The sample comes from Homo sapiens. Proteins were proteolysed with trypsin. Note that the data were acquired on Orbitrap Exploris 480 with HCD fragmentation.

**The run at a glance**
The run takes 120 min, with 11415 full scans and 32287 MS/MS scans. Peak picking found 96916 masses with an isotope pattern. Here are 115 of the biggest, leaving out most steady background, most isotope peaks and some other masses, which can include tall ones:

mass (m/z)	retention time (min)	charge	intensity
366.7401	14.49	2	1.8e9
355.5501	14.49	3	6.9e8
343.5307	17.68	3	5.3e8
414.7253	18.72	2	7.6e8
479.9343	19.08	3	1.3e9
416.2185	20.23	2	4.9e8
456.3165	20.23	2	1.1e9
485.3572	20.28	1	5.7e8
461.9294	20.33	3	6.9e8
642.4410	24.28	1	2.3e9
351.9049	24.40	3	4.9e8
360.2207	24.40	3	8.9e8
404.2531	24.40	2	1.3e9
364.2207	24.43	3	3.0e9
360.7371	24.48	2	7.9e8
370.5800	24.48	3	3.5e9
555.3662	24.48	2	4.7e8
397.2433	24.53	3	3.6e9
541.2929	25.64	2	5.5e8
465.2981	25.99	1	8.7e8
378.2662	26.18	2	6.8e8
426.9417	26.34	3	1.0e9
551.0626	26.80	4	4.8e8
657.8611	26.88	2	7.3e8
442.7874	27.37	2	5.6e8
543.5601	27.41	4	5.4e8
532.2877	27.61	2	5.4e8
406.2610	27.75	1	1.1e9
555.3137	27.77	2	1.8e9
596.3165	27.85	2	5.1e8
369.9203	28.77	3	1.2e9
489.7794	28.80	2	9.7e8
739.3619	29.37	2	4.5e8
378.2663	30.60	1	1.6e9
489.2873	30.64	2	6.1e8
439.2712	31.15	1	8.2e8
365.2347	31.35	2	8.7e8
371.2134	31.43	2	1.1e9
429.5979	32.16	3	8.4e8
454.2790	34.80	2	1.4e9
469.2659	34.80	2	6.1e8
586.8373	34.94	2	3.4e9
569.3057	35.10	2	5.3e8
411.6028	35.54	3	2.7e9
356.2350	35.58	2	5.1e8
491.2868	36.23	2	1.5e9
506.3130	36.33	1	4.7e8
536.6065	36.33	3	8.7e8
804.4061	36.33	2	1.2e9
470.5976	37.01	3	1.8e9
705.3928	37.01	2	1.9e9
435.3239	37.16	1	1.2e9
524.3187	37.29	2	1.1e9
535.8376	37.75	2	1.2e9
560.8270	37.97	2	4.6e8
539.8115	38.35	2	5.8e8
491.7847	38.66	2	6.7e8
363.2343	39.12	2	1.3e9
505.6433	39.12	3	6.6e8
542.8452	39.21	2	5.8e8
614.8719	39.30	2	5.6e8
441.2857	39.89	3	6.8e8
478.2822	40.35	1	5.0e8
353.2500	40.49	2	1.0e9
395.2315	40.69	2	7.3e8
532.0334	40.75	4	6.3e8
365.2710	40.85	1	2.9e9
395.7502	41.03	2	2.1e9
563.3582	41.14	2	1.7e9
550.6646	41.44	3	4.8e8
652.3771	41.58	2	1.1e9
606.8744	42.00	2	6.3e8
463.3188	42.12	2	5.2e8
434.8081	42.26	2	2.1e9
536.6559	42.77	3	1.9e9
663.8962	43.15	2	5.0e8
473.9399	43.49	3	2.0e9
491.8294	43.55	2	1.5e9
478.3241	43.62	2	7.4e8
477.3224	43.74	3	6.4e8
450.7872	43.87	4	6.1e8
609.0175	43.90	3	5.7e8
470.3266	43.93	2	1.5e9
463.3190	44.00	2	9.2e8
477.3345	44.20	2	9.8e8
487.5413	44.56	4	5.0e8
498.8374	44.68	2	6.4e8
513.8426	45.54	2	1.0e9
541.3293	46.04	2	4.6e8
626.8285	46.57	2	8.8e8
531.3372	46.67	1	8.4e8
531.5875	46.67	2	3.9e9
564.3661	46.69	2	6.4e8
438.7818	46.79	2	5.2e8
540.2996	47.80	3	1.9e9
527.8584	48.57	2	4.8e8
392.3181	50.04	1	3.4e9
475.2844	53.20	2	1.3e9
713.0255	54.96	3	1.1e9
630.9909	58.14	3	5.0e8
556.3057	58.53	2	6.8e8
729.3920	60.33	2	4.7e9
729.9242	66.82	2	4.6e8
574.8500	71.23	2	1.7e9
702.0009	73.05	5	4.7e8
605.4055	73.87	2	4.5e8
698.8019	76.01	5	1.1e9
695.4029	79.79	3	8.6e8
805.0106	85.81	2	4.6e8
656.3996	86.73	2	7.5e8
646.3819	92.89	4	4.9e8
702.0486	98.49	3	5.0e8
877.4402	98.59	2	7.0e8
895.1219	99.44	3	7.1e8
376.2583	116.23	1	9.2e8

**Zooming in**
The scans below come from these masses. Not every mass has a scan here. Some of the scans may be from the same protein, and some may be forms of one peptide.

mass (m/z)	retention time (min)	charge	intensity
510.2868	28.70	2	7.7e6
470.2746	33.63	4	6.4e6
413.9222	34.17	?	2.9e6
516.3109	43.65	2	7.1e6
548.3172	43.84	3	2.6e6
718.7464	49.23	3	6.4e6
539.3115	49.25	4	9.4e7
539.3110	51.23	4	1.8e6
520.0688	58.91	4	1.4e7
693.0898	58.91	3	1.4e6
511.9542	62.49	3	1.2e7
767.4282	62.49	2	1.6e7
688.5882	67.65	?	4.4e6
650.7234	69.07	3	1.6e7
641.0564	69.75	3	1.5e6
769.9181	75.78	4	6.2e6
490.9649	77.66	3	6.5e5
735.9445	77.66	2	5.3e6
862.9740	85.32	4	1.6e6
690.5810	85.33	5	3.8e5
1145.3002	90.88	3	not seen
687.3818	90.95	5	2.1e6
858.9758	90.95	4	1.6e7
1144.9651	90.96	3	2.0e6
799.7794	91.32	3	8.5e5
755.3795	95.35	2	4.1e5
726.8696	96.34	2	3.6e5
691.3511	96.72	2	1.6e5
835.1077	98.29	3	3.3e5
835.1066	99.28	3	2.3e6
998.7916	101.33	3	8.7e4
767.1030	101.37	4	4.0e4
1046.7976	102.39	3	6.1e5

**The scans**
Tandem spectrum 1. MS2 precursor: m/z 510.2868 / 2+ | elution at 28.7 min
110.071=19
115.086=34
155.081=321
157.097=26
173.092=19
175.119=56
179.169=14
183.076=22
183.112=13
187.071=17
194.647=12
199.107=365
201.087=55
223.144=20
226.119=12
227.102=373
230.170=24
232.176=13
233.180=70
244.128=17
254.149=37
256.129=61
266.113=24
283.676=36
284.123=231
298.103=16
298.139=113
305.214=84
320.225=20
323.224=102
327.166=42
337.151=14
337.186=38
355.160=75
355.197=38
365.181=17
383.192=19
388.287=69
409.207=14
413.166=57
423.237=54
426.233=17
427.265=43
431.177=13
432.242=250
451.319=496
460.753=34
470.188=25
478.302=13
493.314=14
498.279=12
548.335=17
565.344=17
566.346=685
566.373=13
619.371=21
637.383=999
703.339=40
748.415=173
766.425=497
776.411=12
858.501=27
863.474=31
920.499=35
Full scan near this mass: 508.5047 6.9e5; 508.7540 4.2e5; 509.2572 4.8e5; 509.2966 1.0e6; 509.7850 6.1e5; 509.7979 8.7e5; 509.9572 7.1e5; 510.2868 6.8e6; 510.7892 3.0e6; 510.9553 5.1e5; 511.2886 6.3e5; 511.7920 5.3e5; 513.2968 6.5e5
Top candidate: VGPEADK(+304.21)
Match confidence: very strong
Competing matches: nothing close
Fragment matches:
| m/z | ion |
|---|---|
| 637.383 | y3 |
| 566.346 | y2 |
| 766.425 | y4 |
| 451.319 | y1 |
| 227.102 | PE internal |
| 199.107 | PE-CO internal |
| 155.081 | GP internal |
| 432.242 | y5++ |
| 284.123 | GPE internal |
| 748.415 | y4-H2O |
| 298.139 | PEA internal |
| 305.214 | tag ion |
| 355.160 | GPEA internal |
| 413.166 | PEAD internal |
| 201.087 | EA internal |
| 423.237 | y5-H2O++ |
| 355.197 | a4 |
| 254.149 | b3 |
| 920.499 | y6 |
| 460.753 | y6++ |
| 863.474 | y5 |
| 157.097 | b2 |
| 266.113 | GPE-H2O internal |
| 183.076 | EA-H2O internal |
| 619.371 | y3-H2O |
| 173.092 | EA-CO internal |
| 383.192 | b4 |
| 187.071 | AD internal |
| 365.181 | b4-H2O |
| 548.335 | y2-H2O |

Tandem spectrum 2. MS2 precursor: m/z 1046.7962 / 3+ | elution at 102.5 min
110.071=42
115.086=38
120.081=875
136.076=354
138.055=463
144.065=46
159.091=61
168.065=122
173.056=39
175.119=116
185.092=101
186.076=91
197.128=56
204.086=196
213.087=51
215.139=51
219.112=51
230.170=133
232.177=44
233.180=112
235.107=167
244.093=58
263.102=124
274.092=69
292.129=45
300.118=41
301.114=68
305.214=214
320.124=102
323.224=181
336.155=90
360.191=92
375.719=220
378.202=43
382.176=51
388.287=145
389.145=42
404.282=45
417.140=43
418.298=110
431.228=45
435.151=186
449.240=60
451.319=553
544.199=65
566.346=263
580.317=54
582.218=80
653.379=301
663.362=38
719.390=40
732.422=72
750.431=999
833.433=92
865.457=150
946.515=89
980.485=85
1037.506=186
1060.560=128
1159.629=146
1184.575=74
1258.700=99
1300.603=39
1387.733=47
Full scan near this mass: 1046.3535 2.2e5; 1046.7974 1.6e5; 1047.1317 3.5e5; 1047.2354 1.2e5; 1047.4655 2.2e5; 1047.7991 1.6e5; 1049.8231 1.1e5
Top candidate: LTYAYFAGGDAGDAFDGFDFGDDPSDK(+304.21)
Match confidence: strong
Competing matches: nothing close
Fragment matches:
| m/z | ion |
|---|---|
| 750.431 | y4 |
| 120.081 | immonium F |
| 451.319 | y1 |
| 136.076 | immonium Y |
| 653.379 | y3 |
| 566.346 | y2 |
| 375.719 | y4++ |
| 305.214 | tag ion |
| 1037.506 | y7 |
| 435.151 | DGFD internal |
| 235.107 | YA internal |
| 865.457 | y5 |
| 263.102 | FD internal |
| 320.124 | FDG internal |
| 185.092 | PS internal |
| 360.191 | b3-H2O |
| 336.155 | TYA internal |
| 980.485 | y6 |
| 1184.575 | y8 |
| 732.422 | y4-H2O |
| 301.114 | AGGD internal |
| 449.240 | b4 |
| 244.093 | GDA internal |
| 197.128 | b2-H2O |
| 382.176 | AYF internal |
| 213.087 | DP internal |
| 219.112 | FA internal |
| 215.139 | b2 |
| 431.228 | b4-H2O |
| 378.202 | b3 |
| 300.118 | DPS internal |
| 173.056 | GD internal |

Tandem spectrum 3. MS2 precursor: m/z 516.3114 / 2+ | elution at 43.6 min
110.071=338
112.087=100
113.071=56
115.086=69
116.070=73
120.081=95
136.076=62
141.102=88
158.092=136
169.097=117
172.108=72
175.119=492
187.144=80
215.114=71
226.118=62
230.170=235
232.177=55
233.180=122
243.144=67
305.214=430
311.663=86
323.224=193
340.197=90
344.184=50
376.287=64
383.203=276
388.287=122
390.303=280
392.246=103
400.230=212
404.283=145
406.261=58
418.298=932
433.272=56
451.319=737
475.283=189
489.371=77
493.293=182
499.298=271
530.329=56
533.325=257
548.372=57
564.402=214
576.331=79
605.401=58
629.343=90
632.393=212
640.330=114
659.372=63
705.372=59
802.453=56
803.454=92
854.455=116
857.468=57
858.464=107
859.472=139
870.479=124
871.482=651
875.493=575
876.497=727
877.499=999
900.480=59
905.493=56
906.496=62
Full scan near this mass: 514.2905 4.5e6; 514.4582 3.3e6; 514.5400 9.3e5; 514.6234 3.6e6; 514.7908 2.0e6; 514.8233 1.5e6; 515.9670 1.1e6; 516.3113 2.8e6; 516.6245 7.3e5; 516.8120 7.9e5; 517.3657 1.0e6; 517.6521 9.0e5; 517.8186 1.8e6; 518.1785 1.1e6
Top candidate: (+304.21)-VEVPAGR
Match confidence: strong
Competing matches: nothing close
Fragment matches:
| m/z | ion |
|---|---|
| 175.119 | y1 |
| 305.214 | tag ion |
| 383.203 | y4-NH3 |
| 499.298 | y5 |
| 533.325 | b2 |
| 400.230 | y4 |
| 632.393 | b3 |
| 404.283 | b1 |
| 158.092 | y1-NH3 |
| 112.087 | immonium R-NH3 |
| 215.114 | y2-NH3 |
| 376.287 | a1 |

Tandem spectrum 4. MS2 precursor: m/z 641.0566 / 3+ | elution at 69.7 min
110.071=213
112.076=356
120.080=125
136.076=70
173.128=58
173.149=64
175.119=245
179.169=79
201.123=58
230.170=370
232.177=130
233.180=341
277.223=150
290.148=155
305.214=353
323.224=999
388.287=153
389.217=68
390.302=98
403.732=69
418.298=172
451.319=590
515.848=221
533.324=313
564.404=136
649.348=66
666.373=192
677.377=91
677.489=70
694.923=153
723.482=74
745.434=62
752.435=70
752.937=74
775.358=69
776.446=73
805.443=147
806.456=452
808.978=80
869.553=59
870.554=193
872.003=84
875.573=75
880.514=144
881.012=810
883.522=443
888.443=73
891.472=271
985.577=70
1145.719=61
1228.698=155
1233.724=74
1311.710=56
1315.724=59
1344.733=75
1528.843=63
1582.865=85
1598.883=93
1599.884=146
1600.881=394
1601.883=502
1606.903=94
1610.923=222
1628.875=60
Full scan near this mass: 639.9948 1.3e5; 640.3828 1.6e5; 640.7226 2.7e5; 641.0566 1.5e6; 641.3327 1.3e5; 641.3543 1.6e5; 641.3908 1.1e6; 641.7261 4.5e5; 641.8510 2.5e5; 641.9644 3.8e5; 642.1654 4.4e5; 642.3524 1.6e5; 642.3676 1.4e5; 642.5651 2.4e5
Top candidate: (+304.21)-LDGSVDFK(+304.21)K(+304.21)
Match confidence: very strong
Competing matches: nothing close
Fragment matches:
| m/z | ion |
|---|---|
| 451.319 | y1 |
| 305.214 | tag ion |
| 533.324 | b2 |
| 891.472 | b6 |
| 515.848 | y3++ |
| 418.298 | b1 |
| 694.923 | y7++ |
| 120.080 | immonium F |
| 390.302 | a1 |
| 677.377 | b4 |
| 752.937 | y8++ 13C |
| 776.446 | b5 |
| 752.435 | y8++ |
| 1145.719 | y4 |

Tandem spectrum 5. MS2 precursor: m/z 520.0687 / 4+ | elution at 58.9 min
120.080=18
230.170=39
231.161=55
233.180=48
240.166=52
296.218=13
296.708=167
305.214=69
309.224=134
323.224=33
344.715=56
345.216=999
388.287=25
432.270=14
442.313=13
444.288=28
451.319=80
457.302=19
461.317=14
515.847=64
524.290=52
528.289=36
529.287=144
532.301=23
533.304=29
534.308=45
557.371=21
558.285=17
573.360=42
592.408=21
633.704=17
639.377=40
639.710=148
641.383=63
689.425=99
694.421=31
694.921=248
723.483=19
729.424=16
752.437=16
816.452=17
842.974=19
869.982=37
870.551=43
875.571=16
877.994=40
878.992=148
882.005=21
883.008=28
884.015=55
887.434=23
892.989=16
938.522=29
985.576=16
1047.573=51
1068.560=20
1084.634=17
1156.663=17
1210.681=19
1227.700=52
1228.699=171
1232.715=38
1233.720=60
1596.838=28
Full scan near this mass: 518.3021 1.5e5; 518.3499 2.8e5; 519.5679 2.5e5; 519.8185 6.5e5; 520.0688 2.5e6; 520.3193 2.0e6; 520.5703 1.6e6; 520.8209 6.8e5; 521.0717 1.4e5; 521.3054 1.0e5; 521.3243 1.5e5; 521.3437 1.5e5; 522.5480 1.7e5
Relative to scan 4, this peptide measures about 156.10 Da heavier. Shared peaks include scan 4's y1, y3++, y7++ and y8++. Shifted by that mass: scan 4's b2 to 689.425 (b3 here), b6 to 1047.573 (b7 here).
Top candidate: (+304.21)-RLDGSVDFK(+304.21)K(+304.21)
Match confidence: very strong
Competing matches: nothing close
Fragment matches:
| m/z | ion |
|---|---|
| 345.216 | b3++ |
| 694.921 | y7++ |
| 689.425 | b3 |
| 451.319 | y1 |
| 305.214 | tag ion |
| 515.847 | y3++ |
| 231.161 | b1++ |
| 524.290 | b7++ |
| 1047.573 | b7 |
| 573.360 | y4++ |
| 557.371 | b2-NH3 |
| 120.080 | immonium F |
| 816.452 | b5-NH3 |
| 729.424 | b4-NH3 |
| 752.437 | y8++ |
| 461.317 | b1 |
| 442.313 | y2++ |

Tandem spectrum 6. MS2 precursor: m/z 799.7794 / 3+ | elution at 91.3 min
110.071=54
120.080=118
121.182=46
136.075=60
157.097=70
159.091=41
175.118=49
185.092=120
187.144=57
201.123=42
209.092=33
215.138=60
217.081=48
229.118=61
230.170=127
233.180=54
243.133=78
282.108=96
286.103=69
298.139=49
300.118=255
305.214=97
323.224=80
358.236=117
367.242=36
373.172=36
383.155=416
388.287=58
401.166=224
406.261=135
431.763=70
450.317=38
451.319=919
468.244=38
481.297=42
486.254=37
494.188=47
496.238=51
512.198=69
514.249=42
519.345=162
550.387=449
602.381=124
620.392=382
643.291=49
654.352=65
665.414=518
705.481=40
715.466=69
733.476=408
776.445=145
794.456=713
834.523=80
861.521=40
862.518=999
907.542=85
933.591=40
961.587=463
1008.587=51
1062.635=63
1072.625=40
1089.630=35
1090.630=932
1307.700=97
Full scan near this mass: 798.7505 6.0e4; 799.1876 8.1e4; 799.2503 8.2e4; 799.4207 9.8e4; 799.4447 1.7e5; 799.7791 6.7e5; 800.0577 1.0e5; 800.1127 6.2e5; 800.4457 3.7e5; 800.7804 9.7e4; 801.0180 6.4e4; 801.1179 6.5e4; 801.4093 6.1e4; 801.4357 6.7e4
Top candidate: (+304.21)-TITLEVEPSDTIEN(+0.98)VK(+304.21)
Match confidence: very strong
Competing matches: nothing close
Fragment matches:
| m/z | ion |
|---|---|
| 862.518 | b5 |
| 1090.630 | b7 |
| 451.319 | y1 |
| 794.456 | y4 |
| 665.414 | y3 |
| 961.587 | b6 |
| 550.387 | y2 |
| 733.476 | b4 |
| 620.392 | b3 |
| 300.118 | PSD internal |
| 401.166 | PSDT internal |
| 519.345 | b2 |
| 776.445 | y4-H2O |
| 406.261 | b1 |
| 602.381 | b3-H2O |
| 185.092 | PS internal |
| 1307.700 | y9 |
| 305.214 | tag ion |
| 282.108 | PSD-H2O internal |
| 907.542 | y5 |
| 834.523 | a5 |
| 243.133 | LE internal |
| 157.097 | PS-CO internal |
| 715.466 | b4-H2O |
| 654.352 | y9++ |
| 1062.635 | a7 |
| 229.118 | EV internal |
| 215.138 | IT internal |
| 187.144 | IT-CO internal |
| 1008.587 | y6 |
| 643.291 | PSDTIE internal |
| 217.081 | DT internal |
| 201.123 | EV-CO internal |
| 514.249 | PSDTI internal |
| 933.591 | a6 |
| 1072.625 | b7-H2O |
| 705.481 | a4 |

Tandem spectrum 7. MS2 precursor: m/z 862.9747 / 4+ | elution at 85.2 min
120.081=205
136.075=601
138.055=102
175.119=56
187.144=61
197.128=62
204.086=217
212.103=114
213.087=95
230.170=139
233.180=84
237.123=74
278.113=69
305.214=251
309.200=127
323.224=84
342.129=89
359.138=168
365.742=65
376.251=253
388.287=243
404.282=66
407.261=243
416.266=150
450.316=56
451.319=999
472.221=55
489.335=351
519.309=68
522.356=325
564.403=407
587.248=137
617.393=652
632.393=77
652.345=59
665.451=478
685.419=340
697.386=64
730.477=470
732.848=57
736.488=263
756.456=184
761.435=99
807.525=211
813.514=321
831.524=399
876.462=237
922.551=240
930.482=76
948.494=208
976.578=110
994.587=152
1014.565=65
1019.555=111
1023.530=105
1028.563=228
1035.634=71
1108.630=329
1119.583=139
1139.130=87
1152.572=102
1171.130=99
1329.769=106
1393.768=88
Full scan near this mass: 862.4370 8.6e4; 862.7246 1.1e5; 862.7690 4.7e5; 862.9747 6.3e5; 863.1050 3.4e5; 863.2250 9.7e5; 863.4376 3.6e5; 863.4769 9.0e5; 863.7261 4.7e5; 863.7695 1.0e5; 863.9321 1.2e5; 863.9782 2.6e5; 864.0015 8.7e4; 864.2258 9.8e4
Top candidate: (+304.21)-AIQLTYNPDESSK(+304.21)PNM(+15.99)IDAATLK(+304.21)
Match confidence: very strong
Competing matches: nothing close
Fragment matches:
| m/z | ion |
|---|---|
| 451.319 | y1 |
| 617.393 | b3 |
| 136.075 | immonium Y |
| 665.451 | y3 |
| 730.477 | b4 |
| 564.403 | y2 |
| 831.524 | b5 |
| 489.335 | b2 |
| 1108.630 | b7 |
| 813.514 | b5-H2O |
| 736.488 | y4 |
| 376.251 | b1 |
| 305.214 | tag ion |
| 922.551 | y6 |
| 1028.563 | b13++ |
| 807.525 | y5 |
| 948.494 | PDESSK(+304.21) internal |
| 359.138 | PNM(+15.99) internal |
| 994.587 | b6 |
| 587.248 | PNM(+15.99)ID internal |
| 212.103 | NP internal |
| 1019.555 | b13-H2O++ |
| 976.578 | b6-H2O |
| 1329.769 | y10-CH4SO |
| 1171.130 | y16++ |
| 213.087 | PD internal |
| 342.129 | PDE internal |
| 1393.768 | y10 |
| 1139.130 | y16-CH4SO++ |
| 1035.634 | y7 |
| 278.113 | YN internal |
| 697.386 | y10++ |
| 472.221 | PNM(+15.99)I internal |

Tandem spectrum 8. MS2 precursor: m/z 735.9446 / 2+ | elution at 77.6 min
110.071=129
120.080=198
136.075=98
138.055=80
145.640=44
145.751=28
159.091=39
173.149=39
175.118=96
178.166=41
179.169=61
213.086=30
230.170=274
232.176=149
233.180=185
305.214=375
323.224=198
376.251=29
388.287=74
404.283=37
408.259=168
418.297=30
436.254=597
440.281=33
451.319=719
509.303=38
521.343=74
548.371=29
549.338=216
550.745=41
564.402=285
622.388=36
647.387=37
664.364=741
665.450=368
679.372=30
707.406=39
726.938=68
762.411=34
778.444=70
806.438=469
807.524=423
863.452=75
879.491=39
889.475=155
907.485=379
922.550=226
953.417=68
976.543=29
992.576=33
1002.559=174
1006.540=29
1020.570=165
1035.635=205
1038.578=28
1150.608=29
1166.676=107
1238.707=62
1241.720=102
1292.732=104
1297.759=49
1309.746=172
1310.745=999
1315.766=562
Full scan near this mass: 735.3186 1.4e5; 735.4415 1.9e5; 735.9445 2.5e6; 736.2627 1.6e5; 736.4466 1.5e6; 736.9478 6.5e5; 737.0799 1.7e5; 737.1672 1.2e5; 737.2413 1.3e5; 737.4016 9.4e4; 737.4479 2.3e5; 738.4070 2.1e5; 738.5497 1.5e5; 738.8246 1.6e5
Against scan 7, the neutral mass is about 1978.00 Da lighter. Shared peaks include scan 7's y1, y2, y3, y5, y6 and y7.
Top candidate: (+304.21)-MIDAATLK(+304.21)
Match confidence: very strong
Competing matches: nothing close
Fragment matches:
| m/z | ion |
|---|---|
| 664.364 | b3 |
| 451.319 | y1 |
| 436.254 | b1 |
| 806.438 | b5 |
| 807.524 | y5 |
| 907.485 | b6 |
| 305.214 | tag ion |
| 665.450 | y3 |
| 564.402 | y2 |
| 922.550 | y6 |
| 549.338 | b2 |
| 1035.635 | y7 |
| 1002.559 | b7-H2O |
| 408.259 | a1 |
| 1020.570 | b7 |
| 889.475 | b6-H2O |
| 521.343 | a2 |
| 778.444 | a5 |
| 726.938 | precursor-H2O++ |
| 879.491 | a6 |
| 992.576 | a7 |

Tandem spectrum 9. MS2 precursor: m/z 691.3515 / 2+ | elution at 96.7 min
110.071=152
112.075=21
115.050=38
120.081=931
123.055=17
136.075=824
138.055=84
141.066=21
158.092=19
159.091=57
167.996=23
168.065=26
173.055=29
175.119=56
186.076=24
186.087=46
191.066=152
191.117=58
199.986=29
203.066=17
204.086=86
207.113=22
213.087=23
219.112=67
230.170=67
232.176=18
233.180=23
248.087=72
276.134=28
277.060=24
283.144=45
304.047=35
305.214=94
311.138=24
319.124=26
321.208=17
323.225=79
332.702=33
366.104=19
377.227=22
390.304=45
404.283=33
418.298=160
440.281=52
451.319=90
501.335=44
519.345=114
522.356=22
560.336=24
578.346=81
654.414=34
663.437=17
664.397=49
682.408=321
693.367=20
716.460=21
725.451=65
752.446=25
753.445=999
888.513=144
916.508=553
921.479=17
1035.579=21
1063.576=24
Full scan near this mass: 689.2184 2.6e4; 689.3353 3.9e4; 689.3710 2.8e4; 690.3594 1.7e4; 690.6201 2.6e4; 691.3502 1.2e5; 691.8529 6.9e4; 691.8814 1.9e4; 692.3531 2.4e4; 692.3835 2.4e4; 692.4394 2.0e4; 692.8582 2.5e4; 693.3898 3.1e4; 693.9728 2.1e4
Top candidate: (+304.21)-LTYAYFAGGD
Match confidence: very strong
Competing matches: nothing close
Fragment matches:
| m/z | ion |
|---|---|
| 753.445 | b4 |
| 120.081 | immonium F |
| 136.075 | immonium Y |
| 916.508 | b5 |
| 682.408 | b3 |
| 418.298 | b1 |
| 191.066 | y2 |
| 888.513 | a5 |
| 519.345 | b2 |
| 305.214 | tag ion |
| 248.087 | y3 |
| 219.112 | FA internal |
| 725.451 | a4 |
| 191.117 | FA-CO internal |
| 664.397 | b3-H2O |
| 186.087 | AGG internal |
| 390.304 | a1 |
| 283.144 | YF-CO internal |
| 501.335 | b2-H2O |
| 115.050 | GG internal |
| 654.414 | a3 |
| 173.055 | y2-H2O |
| 276.134 | FAG internal |
| 319.124 | y4 |
| 1063.576 | b6 |
| 311.138 | YF internal |
| 1035.579 | a6 |

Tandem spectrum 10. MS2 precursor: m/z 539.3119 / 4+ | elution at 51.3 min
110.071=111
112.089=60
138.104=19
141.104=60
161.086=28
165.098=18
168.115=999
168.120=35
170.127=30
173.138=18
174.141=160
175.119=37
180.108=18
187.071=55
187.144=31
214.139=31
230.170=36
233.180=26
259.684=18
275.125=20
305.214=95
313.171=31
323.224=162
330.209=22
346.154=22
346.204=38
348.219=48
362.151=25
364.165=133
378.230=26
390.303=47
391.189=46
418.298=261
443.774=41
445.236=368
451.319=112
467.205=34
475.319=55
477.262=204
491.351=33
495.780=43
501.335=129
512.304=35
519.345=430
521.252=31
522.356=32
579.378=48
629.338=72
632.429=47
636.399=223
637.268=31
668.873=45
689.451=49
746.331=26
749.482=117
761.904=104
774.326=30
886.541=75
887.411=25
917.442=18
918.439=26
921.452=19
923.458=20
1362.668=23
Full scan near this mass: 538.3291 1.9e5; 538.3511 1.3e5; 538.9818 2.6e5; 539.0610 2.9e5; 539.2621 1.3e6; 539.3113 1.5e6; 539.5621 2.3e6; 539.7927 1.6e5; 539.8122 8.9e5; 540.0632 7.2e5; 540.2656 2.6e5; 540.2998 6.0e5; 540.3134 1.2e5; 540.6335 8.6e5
Top candidate: (+304.21)-LTIGEGQQHHLGGAK(+304.21)
Match confidence: very strong
Competing matches: nothing close
Fragment matches:
| m/z | ion |
|---|---|
| 519.345 | b2 |
| 418.298 | b1 |
| 636.399 | y4 |
| 501.335 | b2-H2O |
| 749.482 | y5 |
| 451.319 | y1 |
| 110.071 | immonium H |
| 761.904 | y12++ |
| 305.214 | tag ion |
| 886.541 | y6 |
| 689.451 | b4 |
| 579.378 | y3 |
| 390.303 | a1 |
| 632.429 | b3 |
| 668.873 | y10++ |
| 443.774 | y6++ |
| 512.304 | y7++ |
| 491.351 | a2 |
| 522.356 | y2 |

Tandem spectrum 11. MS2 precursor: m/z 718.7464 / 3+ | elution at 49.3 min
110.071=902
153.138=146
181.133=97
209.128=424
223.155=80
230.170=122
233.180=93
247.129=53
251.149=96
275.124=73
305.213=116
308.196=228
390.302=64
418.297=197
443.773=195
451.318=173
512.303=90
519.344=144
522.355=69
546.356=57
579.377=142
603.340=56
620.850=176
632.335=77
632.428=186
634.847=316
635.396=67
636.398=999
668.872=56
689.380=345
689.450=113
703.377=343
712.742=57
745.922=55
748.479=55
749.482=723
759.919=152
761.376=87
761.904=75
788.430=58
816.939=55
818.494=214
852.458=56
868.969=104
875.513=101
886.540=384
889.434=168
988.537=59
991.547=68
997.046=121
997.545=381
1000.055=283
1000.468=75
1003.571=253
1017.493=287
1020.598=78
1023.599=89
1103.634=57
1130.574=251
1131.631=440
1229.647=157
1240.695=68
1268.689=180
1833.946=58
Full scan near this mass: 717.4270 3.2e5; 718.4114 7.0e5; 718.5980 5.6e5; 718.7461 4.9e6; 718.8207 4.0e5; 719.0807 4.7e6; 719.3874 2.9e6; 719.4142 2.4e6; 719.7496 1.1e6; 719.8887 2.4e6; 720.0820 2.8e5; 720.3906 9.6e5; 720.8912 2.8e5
The same neutral mass as scan 10, in a different charge state, but 2 min earlier. Recurring here: that scan's y3, y4, y5, y6, y6++, y7++, y10++ and y12++.
Top candidate: (+304.21)-LTIGEGQQHHLGGAK(+304.21)
Match confidence: very strong
Competing matches: nothing close
Fragment matches:
| m/z | ion |
|---|---|
| 636.398 | y4 |
| 110.071 | immonium H |
| 749.482 | y5 |
| 1131.631 | b8 |
| 886.540 | y6 |
| 703.377 | b10++ |
| 634.847 | b9++ |
| 1003.571 | b7 |
| 818.494 | b5 |
| 418.297 | b1 |
| 443.773 | y6++ |
| 632.428 | b3 |
| 1268.689 | b9 |
| 451.318 | y1 |
| 759.919 | b11++ |
| 519.344 | b2 |
| 579.377 | y3 |
| 305.213 | tag ion |
| 689.450 | b4 |
| 868.969 | y14++ |
| 875.513 | b6 |
| 251.149 | HL internal |
| 512.303 | y7++ |
| 1023.599 | y7 |
| 223.155 | HL-CO internal |
| 761.904 | y12++ |
| 275.124 | HH internal |
| 522.355 | y2 |
| 1240.695 | a9 |
| 390.302 | a1 |
| 788.430 | b12++ |
| 1103.634 | a8 |
| 712.742 | precursor-H2O+++ |
| 668.872 | y10++ |
| 852.458 | b14++ |
| 816.939 | b13++ |
| 247.129 | HH-CO internal |

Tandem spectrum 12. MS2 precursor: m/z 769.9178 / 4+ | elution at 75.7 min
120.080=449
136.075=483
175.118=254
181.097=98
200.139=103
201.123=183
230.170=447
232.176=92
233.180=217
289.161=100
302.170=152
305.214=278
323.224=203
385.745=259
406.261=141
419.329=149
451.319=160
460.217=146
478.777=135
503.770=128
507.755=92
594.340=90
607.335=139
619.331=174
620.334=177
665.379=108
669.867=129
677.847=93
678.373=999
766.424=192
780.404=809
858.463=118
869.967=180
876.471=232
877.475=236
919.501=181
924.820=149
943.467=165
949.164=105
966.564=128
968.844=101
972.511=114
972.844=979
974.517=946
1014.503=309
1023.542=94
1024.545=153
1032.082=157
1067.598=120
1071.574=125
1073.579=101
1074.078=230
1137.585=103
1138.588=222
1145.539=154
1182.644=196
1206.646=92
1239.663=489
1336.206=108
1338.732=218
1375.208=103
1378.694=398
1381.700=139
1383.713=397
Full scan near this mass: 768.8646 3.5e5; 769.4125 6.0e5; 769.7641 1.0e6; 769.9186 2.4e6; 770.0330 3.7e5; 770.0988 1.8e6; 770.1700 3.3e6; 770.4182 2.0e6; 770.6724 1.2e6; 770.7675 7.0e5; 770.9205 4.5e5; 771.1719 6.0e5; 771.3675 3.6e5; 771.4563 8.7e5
Top candidate: not identified

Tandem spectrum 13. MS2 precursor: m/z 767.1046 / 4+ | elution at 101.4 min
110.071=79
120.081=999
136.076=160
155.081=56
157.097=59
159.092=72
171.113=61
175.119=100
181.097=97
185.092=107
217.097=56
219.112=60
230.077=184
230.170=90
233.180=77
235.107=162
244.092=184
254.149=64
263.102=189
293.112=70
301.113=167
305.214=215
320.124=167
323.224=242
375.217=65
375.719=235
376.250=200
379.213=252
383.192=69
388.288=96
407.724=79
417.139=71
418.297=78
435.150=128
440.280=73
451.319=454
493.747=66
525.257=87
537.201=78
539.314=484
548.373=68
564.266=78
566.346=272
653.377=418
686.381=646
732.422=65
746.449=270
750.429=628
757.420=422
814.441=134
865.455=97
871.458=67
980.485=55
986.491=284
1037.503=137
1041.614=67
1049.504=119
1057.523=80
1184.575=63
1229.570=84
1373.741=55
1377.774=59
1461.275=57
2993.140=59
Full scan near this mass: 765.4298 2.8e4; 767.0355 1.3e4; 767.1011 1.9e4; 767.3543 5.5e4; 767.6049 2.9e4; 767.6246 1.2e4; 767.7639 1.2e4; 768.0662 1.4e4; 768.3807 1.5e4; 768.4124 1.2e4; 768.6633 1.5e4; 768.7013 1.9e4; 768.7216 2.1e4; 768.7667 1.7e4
Relative to scan 2, this peptide measures about 72.98 Da lighter. Recurring here: that scan's y2, y3, y4, y4++, y5, y6, y7 and y8.
Top candidate: (+304.21)-AYFAGGDAGDAFDGFDFGDDPSDK(+304.21)
Match confidence: very strong
Competing matches: nothing close
Fragment matches:
| m/z | ion |
|---|---|
| 120.081 | immonium F |
| 686.381 | b3 |
| 750.429 | y4 |
| 539.314 | b2 |
| 451.319 | y1 |
| 757.420 | b4 |
| 653.377 | y3 |
| 986.491 | b7 |
| 566.346 | y2 |
| 375.719 | y4++ |
| 305.214 | tag ion |
| 376.250 | b1 |
| 263.102 | FD internal |
| 244.092 | GDA internal |
| 230.077 | GGD internal |
| 301.113 | AGGD internal |
| 320.124 | FDG internal |
| 235.107 | FD-CO internal |
| 136.076 | immonium Y |
| 1037.503 | y7 |
| 814.441 | b5 |
| 435.150 | DGFD internal |
| 185.092 | PS internal |
| 865.455 | y5 |
| 1229.570 | b10 |
| 1057.523 | b8 |
| 871.458 | b6 |
| 732.422 | y4-H2O |
| 1184.575 | y8 |
| 219.112 | FA internal |
| 157.097 | PS-CO internal |
| 980.485 | y6 |

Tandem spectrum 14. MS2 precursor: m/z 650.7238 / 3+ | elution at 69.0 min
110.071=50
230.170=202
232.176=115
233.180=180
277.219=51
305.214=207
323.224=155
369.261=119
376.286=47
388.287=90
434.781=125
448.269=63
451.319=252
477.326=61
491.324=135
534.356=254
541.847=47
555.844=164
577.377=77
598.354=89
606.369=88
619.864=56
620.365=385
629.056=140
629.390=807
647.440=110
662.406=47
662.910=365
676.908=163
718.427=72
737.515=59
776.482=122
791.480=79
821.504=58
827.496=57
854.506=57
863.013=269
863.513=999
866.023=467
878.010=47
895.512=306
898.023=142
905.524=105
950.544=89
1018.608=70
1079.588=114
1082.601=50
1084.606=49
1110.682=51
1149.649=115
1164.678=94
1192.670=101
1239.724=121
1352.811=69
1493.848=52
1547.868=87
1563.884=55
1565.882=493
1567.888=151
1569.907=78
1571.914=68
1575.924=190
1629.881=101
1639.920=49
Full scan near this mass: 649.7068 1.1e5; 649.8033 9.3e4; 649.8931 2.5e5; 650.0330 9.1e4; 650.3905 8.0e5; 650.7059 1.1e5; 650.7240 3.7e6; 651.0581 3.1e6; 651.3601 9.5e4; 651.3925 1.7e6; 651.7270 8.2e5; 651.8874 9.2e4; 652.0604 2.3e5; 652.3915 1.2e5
Top candidate: (+304.21)-K(+304.21)MLEEIM(+15.99)K(+304.21)
Match confidence: very strong
Competing matches: nothing close
Fragment matches:
| m/z | ion |
|---|---|
| 629.390 | precursor-CH4SO+++ |
| 620.365 | b5++ |
| 534.356 | y2-CH4SO |
| 451.319 | y1 |
| 305.214 | tag ion |
| 555.844 | b4++ |
| 676.908 | b6++ |
| 491.324 | b3++ |
| 434.781 | b2++ |
| 776.482 | y4-CH4SO |
| 1239.724 | b5 |
| 369.261 | b1++ |
| 1149.649 | y7-CH4SO |
| 647.440 | y3-CH4SO |
| 905.524 | y5-CH4SO |
| 598.354 | y2 |
| 1018.608 | y6-CH4SO |
| 1352.811 | b6 |
| 737.515 | b1 |
| 1110.682 | b4 |
| 1082.601 | y6 |

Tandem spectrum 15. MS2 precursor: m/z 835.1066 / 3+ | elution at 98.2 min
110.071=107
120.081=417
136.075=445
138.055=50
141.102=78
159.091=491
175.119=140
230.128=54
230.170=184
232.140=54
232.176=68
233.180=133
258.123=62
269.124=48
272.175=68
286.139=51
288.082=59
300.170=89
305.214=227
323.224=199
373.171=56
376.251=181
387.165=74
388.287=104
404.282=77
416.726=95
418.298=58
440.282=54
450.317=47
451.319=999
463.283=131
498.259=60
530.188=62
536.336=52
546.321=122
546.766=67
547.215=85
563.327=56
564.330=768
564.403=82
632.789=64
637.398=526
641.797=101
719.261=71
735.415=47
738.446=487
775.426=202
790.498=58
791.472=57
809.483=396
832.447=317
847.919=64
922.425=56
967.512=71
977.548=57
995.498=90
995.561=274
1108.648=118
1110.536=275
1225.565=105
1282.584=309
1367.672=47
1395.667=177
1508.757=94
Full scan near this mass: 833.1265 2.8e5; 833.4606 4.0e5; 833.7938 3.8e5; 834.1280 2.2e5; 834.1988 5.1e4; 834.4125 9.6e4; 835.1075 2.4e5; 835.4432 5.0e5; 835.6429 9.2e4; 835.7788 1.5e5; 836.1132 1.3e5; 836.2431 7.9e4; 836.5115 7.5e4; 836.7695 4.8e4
Top candidate: (+304.21)-ASTPNGYDN(+0.98)GIIWATWK(+304.21)
Match confidence: very strong
Competing matches: nothing close
Fragment matches:
| m/z | ion |
|---|---|
| 451.319 | y1 |
| 564.330 | b3 |
| 637.398 | y2 |
| 159.091 | immonium W |
| 738.446 | y3 |
| 136.075 | immonium Y |
| 809.483 | y4 |
| 832.447 | b6 |
| 1282.584 | b10 |
| 1110.536 | b8 |
| 995.561 | y5 |
| 305.214 | tag ion |
| 775.426 | b5 |
| 376.251 | b1 |
| 1395.667 | b11 |
| 463.283 | b2 |
| 546.321 | b3-H2O |
| 1108.648 | y6 |
| 1225.565 | b9 |
| 1508.757 | b12 |
| 300.170 | IW internal |
| 547.215 | PNGYD internal |
| 272.175 | IW-CO internal |
| 258.123 | WA internal |
| 288.082 | DN(+0.98)G internal |
| 977.548 | y5-H2O |
| 791.472 | y4-H2O |
| 230.128 | WA-CO internal |
| 536.336 | a3 |
| 286.139 | STP internal |
| 269.124 | PNG internal |
| 1367.672 | a11 |

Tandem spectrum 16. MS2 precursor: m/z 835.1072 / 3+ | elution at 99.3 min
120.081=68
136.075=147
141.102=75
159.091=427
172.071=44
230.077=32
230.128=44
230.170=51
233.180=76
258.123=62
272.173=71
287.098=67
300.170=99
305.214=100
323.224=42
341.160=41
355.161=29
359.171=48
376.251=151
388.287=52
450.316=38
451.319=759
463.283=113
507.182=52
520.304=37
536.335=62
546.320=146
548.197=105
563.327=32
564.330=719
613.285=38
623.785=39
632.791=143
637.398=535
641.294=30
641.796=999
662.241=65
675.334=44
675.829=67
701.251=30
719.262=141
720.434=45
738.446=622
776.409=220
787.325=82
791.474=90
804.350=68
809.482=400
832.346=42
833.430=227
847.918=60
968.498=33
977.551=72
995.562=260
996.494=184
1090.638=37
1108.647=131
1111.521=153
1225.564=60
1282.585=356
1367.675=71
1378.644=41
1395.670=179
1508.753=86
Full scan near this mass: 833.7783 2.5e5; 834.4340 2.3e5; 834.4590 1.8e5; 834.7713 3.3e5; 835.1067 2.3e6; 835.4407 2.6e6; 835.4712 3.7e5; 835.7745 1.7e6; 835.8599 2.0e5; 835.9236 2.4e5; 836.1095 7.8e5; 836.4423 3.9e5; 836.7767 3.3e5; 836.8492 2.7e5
Same precursor as scan 15. A modification may sit on another residue here, which would move the fragments between the two sites. Shared peaks include scan 15's b11, b12, y1, y2, y3, y4, y5 and y6.
Top candidate: (+304.21)-ASTPN(+0.98)GYDNGIIWATWK(+304.21)
Match confidence: very strong
Competing matches: nothing close
Fragment matches:
| m/z | ion |
|---|---|
| 451.319 | y1 |
| 564.330 | b3 |
| 738.446 | y3 |
| 637.398 | y2 |
| 159.091 | immonium W |
| 809.482 | y4 |
| 1282.585 | b10 |
| 995.562 | y5 |
| 833.430 | b6 |
| 776.409 | b5 |
| 996.494 | b7 |
| 1395.670 | b11 |
| 1111.521 | b8 |
| 376.251 | b1 |
| 136.075 | immonium Y |
| 546.320 | b3-H2O |
| 1108.647 | y6 |
| 463.283 | b2 |
| 548.197 | PN(+0.98)GYD internal |
| 305.214 | tag ion |
| 300.170 | IW internal |
| 791.474 | y4-H2O |
| 1508.753 | b12 |
| 977.551 | y5-H2O |
| 1367.675 | a11 |
| 272.173 | IW-CO internal |
| 287.098 | DNG internal |
| 662.241 | PN(+0.98)GYDN internal |
| 258.123 | WA internal |
| 536.335 | a3 |
| 1225.564 | b9 |
| 359.171 | WAT internal |
| 720.434 | y3-H2O |
| 172.071 | NG internal |
| 230.128 | WA-CO internal |
| 341.160 | WAT-H2O internal |
| 1378.644 | b11-NH3 |
| 1090.638 | y6-H2O |
| 968.498 | a7 |
| 230.077 | DN internal |

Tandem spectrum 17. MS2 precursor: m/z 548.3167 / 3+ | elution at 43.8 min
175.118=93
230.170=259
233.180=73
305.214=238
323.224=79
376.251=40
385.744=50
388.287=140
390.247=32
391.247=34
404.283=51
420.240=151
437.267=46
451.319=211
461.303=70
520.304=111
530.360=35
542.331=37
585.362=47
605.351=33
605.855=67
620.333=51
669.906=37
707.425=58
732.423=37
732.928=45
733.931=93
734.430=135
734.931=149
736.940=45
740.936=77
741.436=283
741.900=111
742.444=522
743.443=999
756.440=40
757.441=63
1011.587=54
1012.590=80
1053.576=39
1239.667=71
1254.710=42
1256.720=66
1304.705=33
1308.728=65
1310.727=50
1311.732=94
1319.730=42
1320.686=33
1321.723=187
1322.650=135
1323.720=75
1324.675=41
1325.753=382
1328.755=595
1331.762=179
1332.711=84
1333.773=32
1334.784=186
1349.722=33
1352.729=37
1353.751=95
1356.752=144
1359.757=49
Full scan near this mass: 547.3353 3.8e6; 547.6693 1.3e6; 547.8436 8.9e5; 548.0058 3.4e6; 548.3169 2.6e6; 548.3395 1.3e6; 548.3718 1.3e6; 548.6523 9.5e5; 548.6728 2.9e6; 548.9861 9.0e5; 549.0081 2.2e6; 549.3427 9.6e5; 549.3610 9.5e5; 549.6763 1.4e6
Top candidate: (+304.21)-VGPEADK(+304.21)YR
Match confidence: strong
Competing matches: nothing close
Fragment matches:
| m/z | ion |
|---|---|
| 305.214 | tag ion |
| 175.118 | y1 |
| 1239.667 | y8 |
| 461.303 | b2 |
| 404.283 | b1 |
| 620.333 | y8++ |
| 385.744 | y3++ |
| 530.360 | a3 |

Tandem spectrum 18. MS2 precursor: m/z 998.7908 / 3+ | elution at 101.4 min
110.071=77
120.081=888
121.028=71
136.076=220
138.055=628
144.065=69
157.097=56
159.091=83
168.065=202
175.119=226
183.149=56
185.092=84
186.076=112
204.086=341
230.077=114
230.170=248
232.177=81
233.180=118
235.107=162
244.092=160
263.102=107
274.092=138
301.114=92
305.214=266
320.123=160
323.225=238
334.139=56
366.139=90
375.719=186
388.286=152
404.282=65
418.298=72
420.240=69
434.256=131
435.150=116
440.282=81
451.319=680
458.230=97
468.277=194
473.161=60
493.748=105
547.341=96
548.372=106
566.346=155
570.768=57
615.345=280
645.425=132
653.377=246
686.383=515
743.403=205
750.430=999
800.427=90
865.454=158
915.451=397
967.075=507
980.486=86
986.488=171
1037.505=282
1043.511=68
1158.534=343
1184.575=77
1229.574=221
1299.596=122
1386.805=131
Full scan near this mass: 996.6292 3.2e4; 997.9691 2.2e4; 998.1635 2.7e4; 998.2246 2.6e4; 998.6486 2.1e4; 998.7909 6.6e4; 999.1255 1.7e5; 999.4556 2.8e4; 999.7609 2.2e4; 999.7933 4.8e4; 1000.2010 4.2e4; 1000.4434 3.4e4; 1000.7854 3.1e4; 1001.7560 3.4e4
Compared with scan 13, this peptide measures about 71.04 Da lighter. Recurring here: scan 13's y2, y3, y4, y4++, y5, y6, y7 and y8. Shifted by that mass: scan 13's b2 to 468.277 (b1 here), b3 to 615.345 (b2 here), b4 to 686.383 (b3 here), b5 to 743.403 (b4 here), b6 to 800.427 (b5 here).
Top candidate: (+304.21)-YFAGGDAGDAFDGFDFGDDPSDK(+304.21)
Match confidence: very strong
Competing matches: nothing close
Fragment matches:
| m/z | ion |
|---|---|
| 750.430 | y4 |
| 120.081 | immonium F |
| 451.319 | y1 |
| 686.383 | b3 |
| 915.451 | b6 |
| 1158.534 | b9 |
| 1037.505 | y7 |
| 615.345 | b2 |
| 305.214 | tag ion |
| 653.377 | y3 |
| 1229.574 | b10 |
| 136.076 | immonium Y |
| 743.403 | b4 |
| 468.277 | b1 |
| 375.719 | y4++ |
| 986.488 | b7 |
| 235.107 | FD-CO internal |
| 320.123 | FDG internal |
| 244.092 | GDA internal |
| 865.454 | y5 |
| 566.346 | y2 |
| 1299.596 | y9 |
| 435.150 | DGFD internal |
| 230.077 | GGD internal |
| 263.102 | FD internal |
| 301.114 | AGGD internal |
| 800.427 | b5 |
| 980.486 | y6 |
| 185.092 | PS internal |
| 440.282 | a1 |
| 1184.575 | y8 |
| 1043.511 | b8 |
| 157.097 | PS-CO internal |
| 334.139 | DAF internal |

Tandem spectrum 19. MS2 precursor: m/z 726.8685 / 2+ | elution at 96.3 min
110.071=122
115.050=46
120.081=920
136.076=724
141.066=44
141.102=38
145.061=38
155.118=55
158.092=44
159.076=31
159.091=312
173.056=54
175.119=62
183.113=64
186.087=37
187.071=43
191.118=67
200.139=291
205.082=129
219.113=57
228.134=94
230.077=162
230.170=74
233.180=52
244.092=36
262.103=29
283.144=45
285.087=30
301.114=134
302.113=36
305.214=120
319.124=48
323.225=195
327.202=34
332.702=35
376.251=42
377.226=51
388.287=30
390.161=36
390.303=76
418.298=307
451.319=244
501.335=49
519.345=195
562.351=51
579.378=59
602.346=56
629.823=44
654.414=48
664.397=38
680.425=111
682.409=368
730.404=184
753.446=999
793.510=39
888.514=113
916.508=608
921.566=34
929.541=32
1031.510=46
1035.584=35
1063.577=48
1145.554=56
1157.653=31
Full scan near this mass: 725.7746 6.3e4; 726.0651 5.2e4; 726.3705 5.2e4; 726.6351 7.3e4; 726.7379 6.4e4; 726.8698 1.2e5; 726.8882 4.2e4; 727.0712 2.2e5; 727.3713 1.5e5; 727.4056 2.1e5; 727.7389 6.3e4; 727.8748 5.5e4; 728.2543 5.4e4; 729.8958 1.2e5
Compared with scan 9, the neutral mass is about 71.03 Da heavier. The peaks in common include scan 9's b1, b2, b3, b4, b5 and b6. Moved by the same mass: that scan's y2 to 262.103 (y3 here), y3 to 319.124 (y4 here), y4 to 390.161 (y5 here).
Top candidate: (+304.21)-LTYAYFAGGDA
Match confidence: very strong
Competing matches: nothing close
Fragment matches:
| m/z | ion |
|---|---|
| 753.446 | b4 |
| 120.081 | immonium F |
| 136.076 | immonium Y |
| 916.508 | b5 |
| 682.409 | b3 |
| 418.298 | b1 |
| 519.345 | b2 |
| 230.077 | GGD internal |
| 301.114 | y4-H2O |
| 205.082 | y2 |
| 305.214 | tag ion |
| 888.514 | a5 |
| 390.303 | a1 |
| 191.118 | FA-CO internal |
| 219.113 | FA internal |
| 173.056 | GD internal |
| 501.335 | b2-H2O |
| 1063.577 | b6 |
| 319.124 | y4 |
| 654.414 | a3 |
| 115.050 | GG internal |
| 187.071 | y2-H2O |
| 145.061 | GD-CO internal |
| 664.397 | b3-H2O |
| 186.087 | AGG internal |
| 244.092 | y3-H2O |
| 390.161 | y5 |
| 1035.584 | a6 |
| 262.103 | y3 |

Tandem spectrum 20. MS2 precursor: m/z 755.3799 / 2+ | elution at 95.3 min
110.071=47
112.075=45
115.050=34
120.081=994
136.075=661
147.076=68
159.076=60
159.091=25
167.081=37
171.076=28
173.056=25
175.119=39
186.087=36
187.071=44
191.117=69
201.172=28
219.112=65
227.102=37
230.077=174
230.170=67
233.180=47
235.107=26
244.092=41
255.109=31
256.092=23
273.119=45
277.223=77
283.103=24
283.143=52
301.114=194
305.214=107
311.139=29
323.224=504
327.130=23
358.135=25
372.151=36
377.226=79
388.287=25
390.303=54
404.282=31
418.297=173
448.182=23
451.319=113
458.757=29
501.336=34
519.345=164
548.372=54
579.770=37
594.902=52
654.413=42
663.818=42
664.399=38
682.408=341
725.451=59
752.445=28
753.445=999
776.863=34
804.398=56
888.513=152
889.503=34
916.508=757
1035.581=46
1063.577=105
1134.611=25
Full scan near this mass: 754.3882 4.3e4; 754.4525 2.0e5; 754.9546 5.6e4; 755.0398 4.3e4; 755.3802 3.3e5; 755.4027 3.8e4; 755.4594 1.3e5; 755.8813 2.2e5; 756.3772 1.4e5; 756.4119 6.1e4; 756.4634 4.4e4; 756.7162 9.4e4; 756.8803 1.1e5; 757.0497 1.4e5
Compared with scan 19, the neutral mass is about 57.02 Da heavier. Recurring here: scan 19's b1, b2, b3, b4, b5 and b6.
Top candidate: (+304.21)-LTYAYFAGGDAG
Match confidence: very strong
Competing matches: nothing close
Fragment matches:
| m/z | ion |
|---|---|
| 753.445 | b4 |
| 120.081 | immonium F |
| 916.508 | b5 |
| 136.075 | immonium Y |
| 682.408 | b3 |
| 301.114 | y4-H2O |
| 230.077 | GGD internal |
| 418.297 | b1 |
| 519.345 | b2 |
| 888.513 | a5 |
| 305.214 | tag ion |
| 1063.577 | b6 |
| 191.117 | FA-CO internal |
| 147.076 | y2 |
| 219.112 | FA internal |
| 159.076 | DA-CO internal |
| 725.451 | a4 |
| 390.303 | a1 |
| 283.143 | YF-CO internal |
| 1035.581 | a6 |
| 187.071 | DA internal |
| 654.413 | a3 |
| 244.092 | y3-H2O |
| 664.399 | b3-H2O |
| 186.087 | AGG internal |
| 501.336 | b2-H2O |
| 115.050 | GG internal |
| 311.139 | YF internal |
| 235.107 | YA internal |
| 1134.611 | b7 |
| 358.135 | y5-H2O |
| 173.056 | GD internal |

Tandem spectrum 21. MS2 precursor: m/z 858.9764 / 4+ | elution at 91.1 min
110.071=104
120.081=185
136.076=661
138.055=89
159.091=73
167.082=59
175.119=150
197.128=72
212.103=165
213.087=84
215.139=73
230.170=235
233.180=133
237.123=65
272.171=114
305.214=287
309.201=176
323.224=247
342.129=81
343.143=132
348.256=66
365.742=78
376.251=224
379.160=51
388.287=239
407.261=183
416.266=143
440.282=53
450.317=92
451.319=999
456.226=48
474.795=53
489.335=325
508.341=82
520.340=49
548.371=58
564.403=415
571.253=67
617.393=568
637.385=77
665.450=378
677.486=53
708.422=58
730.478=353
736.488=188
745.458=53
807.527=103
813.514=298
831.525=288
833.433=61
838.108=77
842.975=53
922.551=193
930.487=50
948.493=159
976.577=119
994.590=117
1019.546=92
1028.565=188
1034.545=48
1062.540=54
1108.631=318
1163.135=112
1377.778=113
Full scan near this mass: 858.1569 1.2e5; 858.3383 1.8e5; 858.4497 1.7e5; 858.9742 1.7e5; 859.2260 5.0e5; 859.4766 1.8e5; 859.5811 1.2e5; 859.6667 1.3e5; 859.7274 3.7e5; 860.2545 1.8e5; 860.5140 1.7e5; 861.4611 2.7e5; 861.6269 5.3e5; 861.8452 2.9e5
Relative to scan 7, the neutral mass is about 15.99 Da lighter. Shared peaks include that scan's b7, b13++, y1, y2, y3, y4, y5 and y6. Moved by the same mass, divided by the ion's charge: that scan's y10 to 1377.778, y16++ to 1163.135.
Top candidate: (+304.21)-AIQLTYNPDESSK(+304.21)PNMIDAATLK(+304.21)
Match confidence: very strong
Competing matches: nothing close
Fragment matches:
| m/z | ion |
|---|---|
| 451.319 | y1 |
| 136.076 | immonium Y |
| 617.393 | b3 |
| 564.403 | y2 |
| 665.450 | y3 |
| 730.478 | b4 |
| 489.335 | b2 |
| 1108.631 | b7 |
| 813.514 | b5-H2O |
| 831.525 | b5 |
| 305.214 | tag ion |
| 376.251 | b1 |
| 922.551 | y6 |
| 1028.565 | b13++ |
| 736.488 | y4 |
| 212.103 | NP internal |
| 948.493 | PDESSK(+304.21) internal |
| 343.143 | PNM internal |
| 976.577 | b6-H2O |
| 994.590 | b6 |
| 1377.778 | y10 |
| 1163.135 | y16++ |
| 807.527 | y5 |
| 213.087 | PD internal |
| 342.129 | PDE internal |
| 215.139 | LT internal |
| 197.128 | LT-H2O internal |
| 571.253 | PNMID internal |
| 348.256 | a1 |
| 379.160 | TYN internal |
| 520.340 | SK(+304.21) internal |
| 456.226 | PNMI internal |

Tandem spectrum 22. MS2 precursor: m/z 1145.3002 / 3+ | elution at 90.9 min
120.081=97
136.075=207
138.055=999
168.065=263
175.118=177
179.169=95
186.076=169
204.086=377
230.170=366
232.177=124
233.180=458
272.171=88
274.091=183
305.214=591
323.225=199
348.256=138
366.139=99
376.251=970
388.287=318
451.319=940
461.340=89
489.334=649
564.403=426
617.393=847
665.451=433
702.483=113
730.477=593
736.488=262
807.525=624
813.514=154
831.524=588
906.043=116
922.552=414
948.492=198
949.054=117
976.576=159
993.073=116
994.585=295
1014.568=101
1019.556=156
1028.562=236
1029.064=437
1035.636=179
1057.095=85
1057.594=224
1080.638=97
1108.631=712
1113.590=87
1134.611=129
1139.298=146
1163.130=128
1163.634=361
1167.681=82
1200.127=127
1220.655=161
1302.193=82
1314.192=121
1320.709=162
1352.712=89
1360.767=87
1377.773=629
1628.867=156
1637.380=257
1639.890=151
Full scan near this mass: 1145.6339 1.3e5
Top candidate: (+304.21)-AIQLTYNPDESSK(+304.21)PNMIDAATLK(+304.21) via the M+1 peak
Match confidence: very strong
Competing matches: nothing close
Fragment matches:
| m/z | ion |
|---|---|
| 376.251 | b1 |
| 451.319 | y1 |
| 617.393 | b3 |
| 1108.631 | b7 |
| 489.334 | b2 |
| 1377.773 | y10 |
| 807.525 | y5 |
| 730.477 | b4 |
| 305.214 | tag ion |
| 831.524 | b5 |
| 1029.064 | b13++ 13C |
| 665.451 | y3 |
| 564.403 | y2 |
| 922.552 | y6 |
| 1163.634 | y16++ 13C |
| 994.585 | b6 |
| 736.488 | y4 |
| 1028.562 | b13++ |
| 1057.594 | y14++ 13C |
| 136.075 | immonium Y |
| 948.492 | PDESSK(+304.21) internal |
| 1035.636 | y7 |
| 1320.709 | b9 |
| 976.576 | b6-H2O |
| 1019.556 | b13-H2O++ |
| 813.514 | b5-H2O |
| 1139.298 | precursor-NH3+++ |
| 348.256 | a1 |
| 1163.130 | y16++ |
| 949.054 | y12++ |
| 702.483 | a4 |
| 1080.638 | a7 |
| 461.340 | a2 |
| 1057.095 | y14++ |

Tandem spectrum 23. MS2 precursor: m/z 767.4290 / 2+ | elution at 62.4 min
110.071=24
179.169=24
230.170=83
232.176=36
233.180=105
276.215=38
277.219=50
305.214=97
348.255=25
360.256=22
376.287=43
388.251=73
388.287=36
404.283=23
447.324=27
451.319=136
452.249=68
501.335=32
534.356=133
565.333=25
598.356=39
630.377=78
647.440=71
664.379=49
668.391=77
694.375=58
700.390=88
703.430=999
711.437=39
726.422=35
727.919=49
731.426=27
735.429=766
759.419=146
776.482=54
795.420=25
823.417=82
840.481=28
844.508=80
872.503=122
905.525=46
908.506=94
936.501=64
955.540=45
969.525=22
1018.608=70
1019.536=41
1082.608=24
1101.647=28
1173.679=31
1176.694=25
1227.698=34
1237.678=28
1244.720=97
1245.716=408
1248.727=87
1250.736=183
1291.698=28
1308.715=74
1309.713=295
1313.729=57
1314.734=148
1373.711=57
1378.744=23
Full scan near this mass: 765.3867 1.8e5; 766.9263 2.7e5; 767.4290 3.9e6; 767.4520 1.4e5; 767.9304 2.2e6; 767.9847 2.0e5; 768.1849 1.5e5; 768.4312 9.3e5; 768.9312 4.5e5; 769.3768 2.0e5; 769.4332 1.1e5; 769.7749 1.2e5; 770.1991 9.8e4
Relative to scan 14, the neutral mass is about 416.31 Da lighter. The peaks in common include that scan's y1, y2 and y6. Shifted by that mass: that scan's b4 to 694.375 (b3 here), b5 to 823.417 (b4 here), b6 to 936.501 (b5 here).
Top candidate: (+304.21)-M(+15.99)LEEIM(+15.99)K(+304.21)
Match confidence: strong
Competing matches: nothing close
Fragment matches:
| m/z | ion |
|---|---|
| 735.429 | precursor-CH4SO++ |
| 759.419 | b4-CH4SO |
| 451.319 | y1 |
| 534.356 | y2-CH4SO |
| 872.503 | b5-CH4SO |
| 305.214 | tag ion |
| 908.506 | a5 |
| 823.417 | b4 |
| 630.377 | b3-CH4SO |
| 647.440 | y3-CH4SO |
| 1018.608 | y6-CH4SO |
| 452.249 | b1 |
| 936.501 | b5 |
| 694.375 | b3 |
| 776.482 | y4-CH4SO |
| 905.525 | y5-CH4SO |
| 1019.536 | b6-CH4SO |
| 711.437 | y3 |
| 598.356 | y2 |
| 501.335 | b2-CH4SO |
| 840.481 | y4 |
| 795.420 | a4 |
| 565.333 | b2 |
| 1082.608 | y6 |
| 969.525 | y5 |

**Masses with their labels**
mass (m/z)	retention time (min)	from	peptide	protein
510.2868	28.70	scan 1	VGPEADK(+304.21)	FGG
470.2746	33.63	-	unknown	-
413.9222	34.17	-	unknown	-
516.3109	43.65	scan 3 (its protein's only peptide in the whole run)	(+304.21)-VEVPAGR	VWA1 (or a close relative) (rests on one peptide)
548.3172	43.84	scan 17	(+304.21)-VGPEADK(+304.21)YR	FGG
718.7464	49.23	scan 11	(+304.21)-LTIGEGQQHHLGGAK(+304.21)	FGG
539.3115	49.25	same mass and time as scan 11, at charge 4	(+304.21)-LTIGEGQQHHLGGAK(+304.21)	FGG
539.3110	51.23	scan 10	(+304.21)-LTIGEGQQHHLGGAK(+304.21)	FGG
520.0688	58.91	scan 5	(+304.21)-RLDGSVDFK(+304.21)K(+304.21)	FGG
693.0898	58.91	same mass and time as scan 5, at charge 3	(+304.21)-RLDGSVDFK(+304.21)K(+304.21)	FGG
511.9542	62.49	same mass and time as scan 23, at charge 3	(+304.21)-M(+15.99)LEEIM(+15.99)K(+304.21)	FGG
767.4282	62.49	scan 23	(+304.21)-M(+15.99)LEEIM(+15.99)K(+304.21)	FGG
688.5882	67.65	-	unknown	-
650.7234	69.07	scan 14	(+304.21)-K(+304.21)MLEEIM(+15.99)K(+304.21)	FGG
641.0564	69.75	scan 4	(+304.21)-LDGSVDFK(+304.21)K(+304.21)	FGG
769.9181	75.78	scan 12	unknown	-
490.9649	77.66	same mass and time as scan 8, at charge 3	(+304.21)-MIDAATLK(+304.21)	FGG (or a close relative)
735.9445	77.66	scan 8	(+304.21)-MIDAATLK(+304.21)	FGG (or a close relative)
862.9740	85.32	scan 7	(+304.21)-AIQLTYNPDESSK(+304.21)PNM(+15.99)IDAATLK(+304.21)	FGG
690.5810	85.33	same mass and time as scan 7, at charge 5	(+304.21)-AIQLTYNPDESSK(+304.21)PNM(+15.99)IDAATLK(+304.21)	FGG
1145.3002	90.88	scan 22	(+304.21)-AIQLTYNPDESSK(+304.21)PNMIDAATLK(+304.21) via the M+1 peak	FGG
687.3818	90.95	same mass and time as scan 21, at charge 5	(+304.21)-AIQLTYNPDESSK(+304.21)PNMIDAATLK(+304.21)	FGG
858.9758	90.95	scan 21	(+304.21)-AIQLTYNPDESSK(+304.21)PNMIDAATLK(+304.21)	FGG
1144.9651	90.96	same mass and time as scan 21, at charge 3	(+304.21)-AIQLTYNPDESSK(+304.21)PNMIDAATLK(+304.21)	FGG
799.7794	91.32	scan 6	(+304.21)-TITLEVEPSDTIEN(+0.98)VK(+304.21)	RPS27A (or a close relative)
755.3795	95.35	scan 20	(+304.21)-LTYAYFAGGDAG	FGG
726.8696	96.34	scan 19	(+304.21)-LTYAYFAGGDA	FGG
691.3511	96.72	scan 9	(+304.21)-LTYAYFAGGD	FGG
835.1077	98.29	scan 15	(+304.21)-ASTPNGYDN(+0.98)GIIWATWK(+304.21)	FGG
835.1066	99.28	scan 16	(+304.21)-ASTPN(+0.98)GYDNGIIWATWK(+304.21)	FGG
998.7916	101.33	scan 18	(+304.21)-YFAGGDAGDAFDGFDFGDDPSDK(+304.21)	FGG
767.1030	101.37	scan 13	(+304.21)-AYFAGGDAGDAFDGFDFGDDPSDK(+304.21)	FGG
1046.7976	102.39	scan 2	LTYAYFAGGDAGDAFDGFDFGDDPSDK(+304.21)	FGG

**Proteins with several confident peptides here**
- Scans 1, 2, 4, 5, 7, 8, 9, 10, 11, 13, 14, 15, 16, 17, 18, 19, 20, 21, 22 and 23: 16 peptides of Fibrinogen gamma chain (FGG, P02679). These scans cover residues 89-111, 114-121, 223-232, 293-328, 383-399 and 418-432 of its 453 residues. 1 of the peptides could also come from a close relative.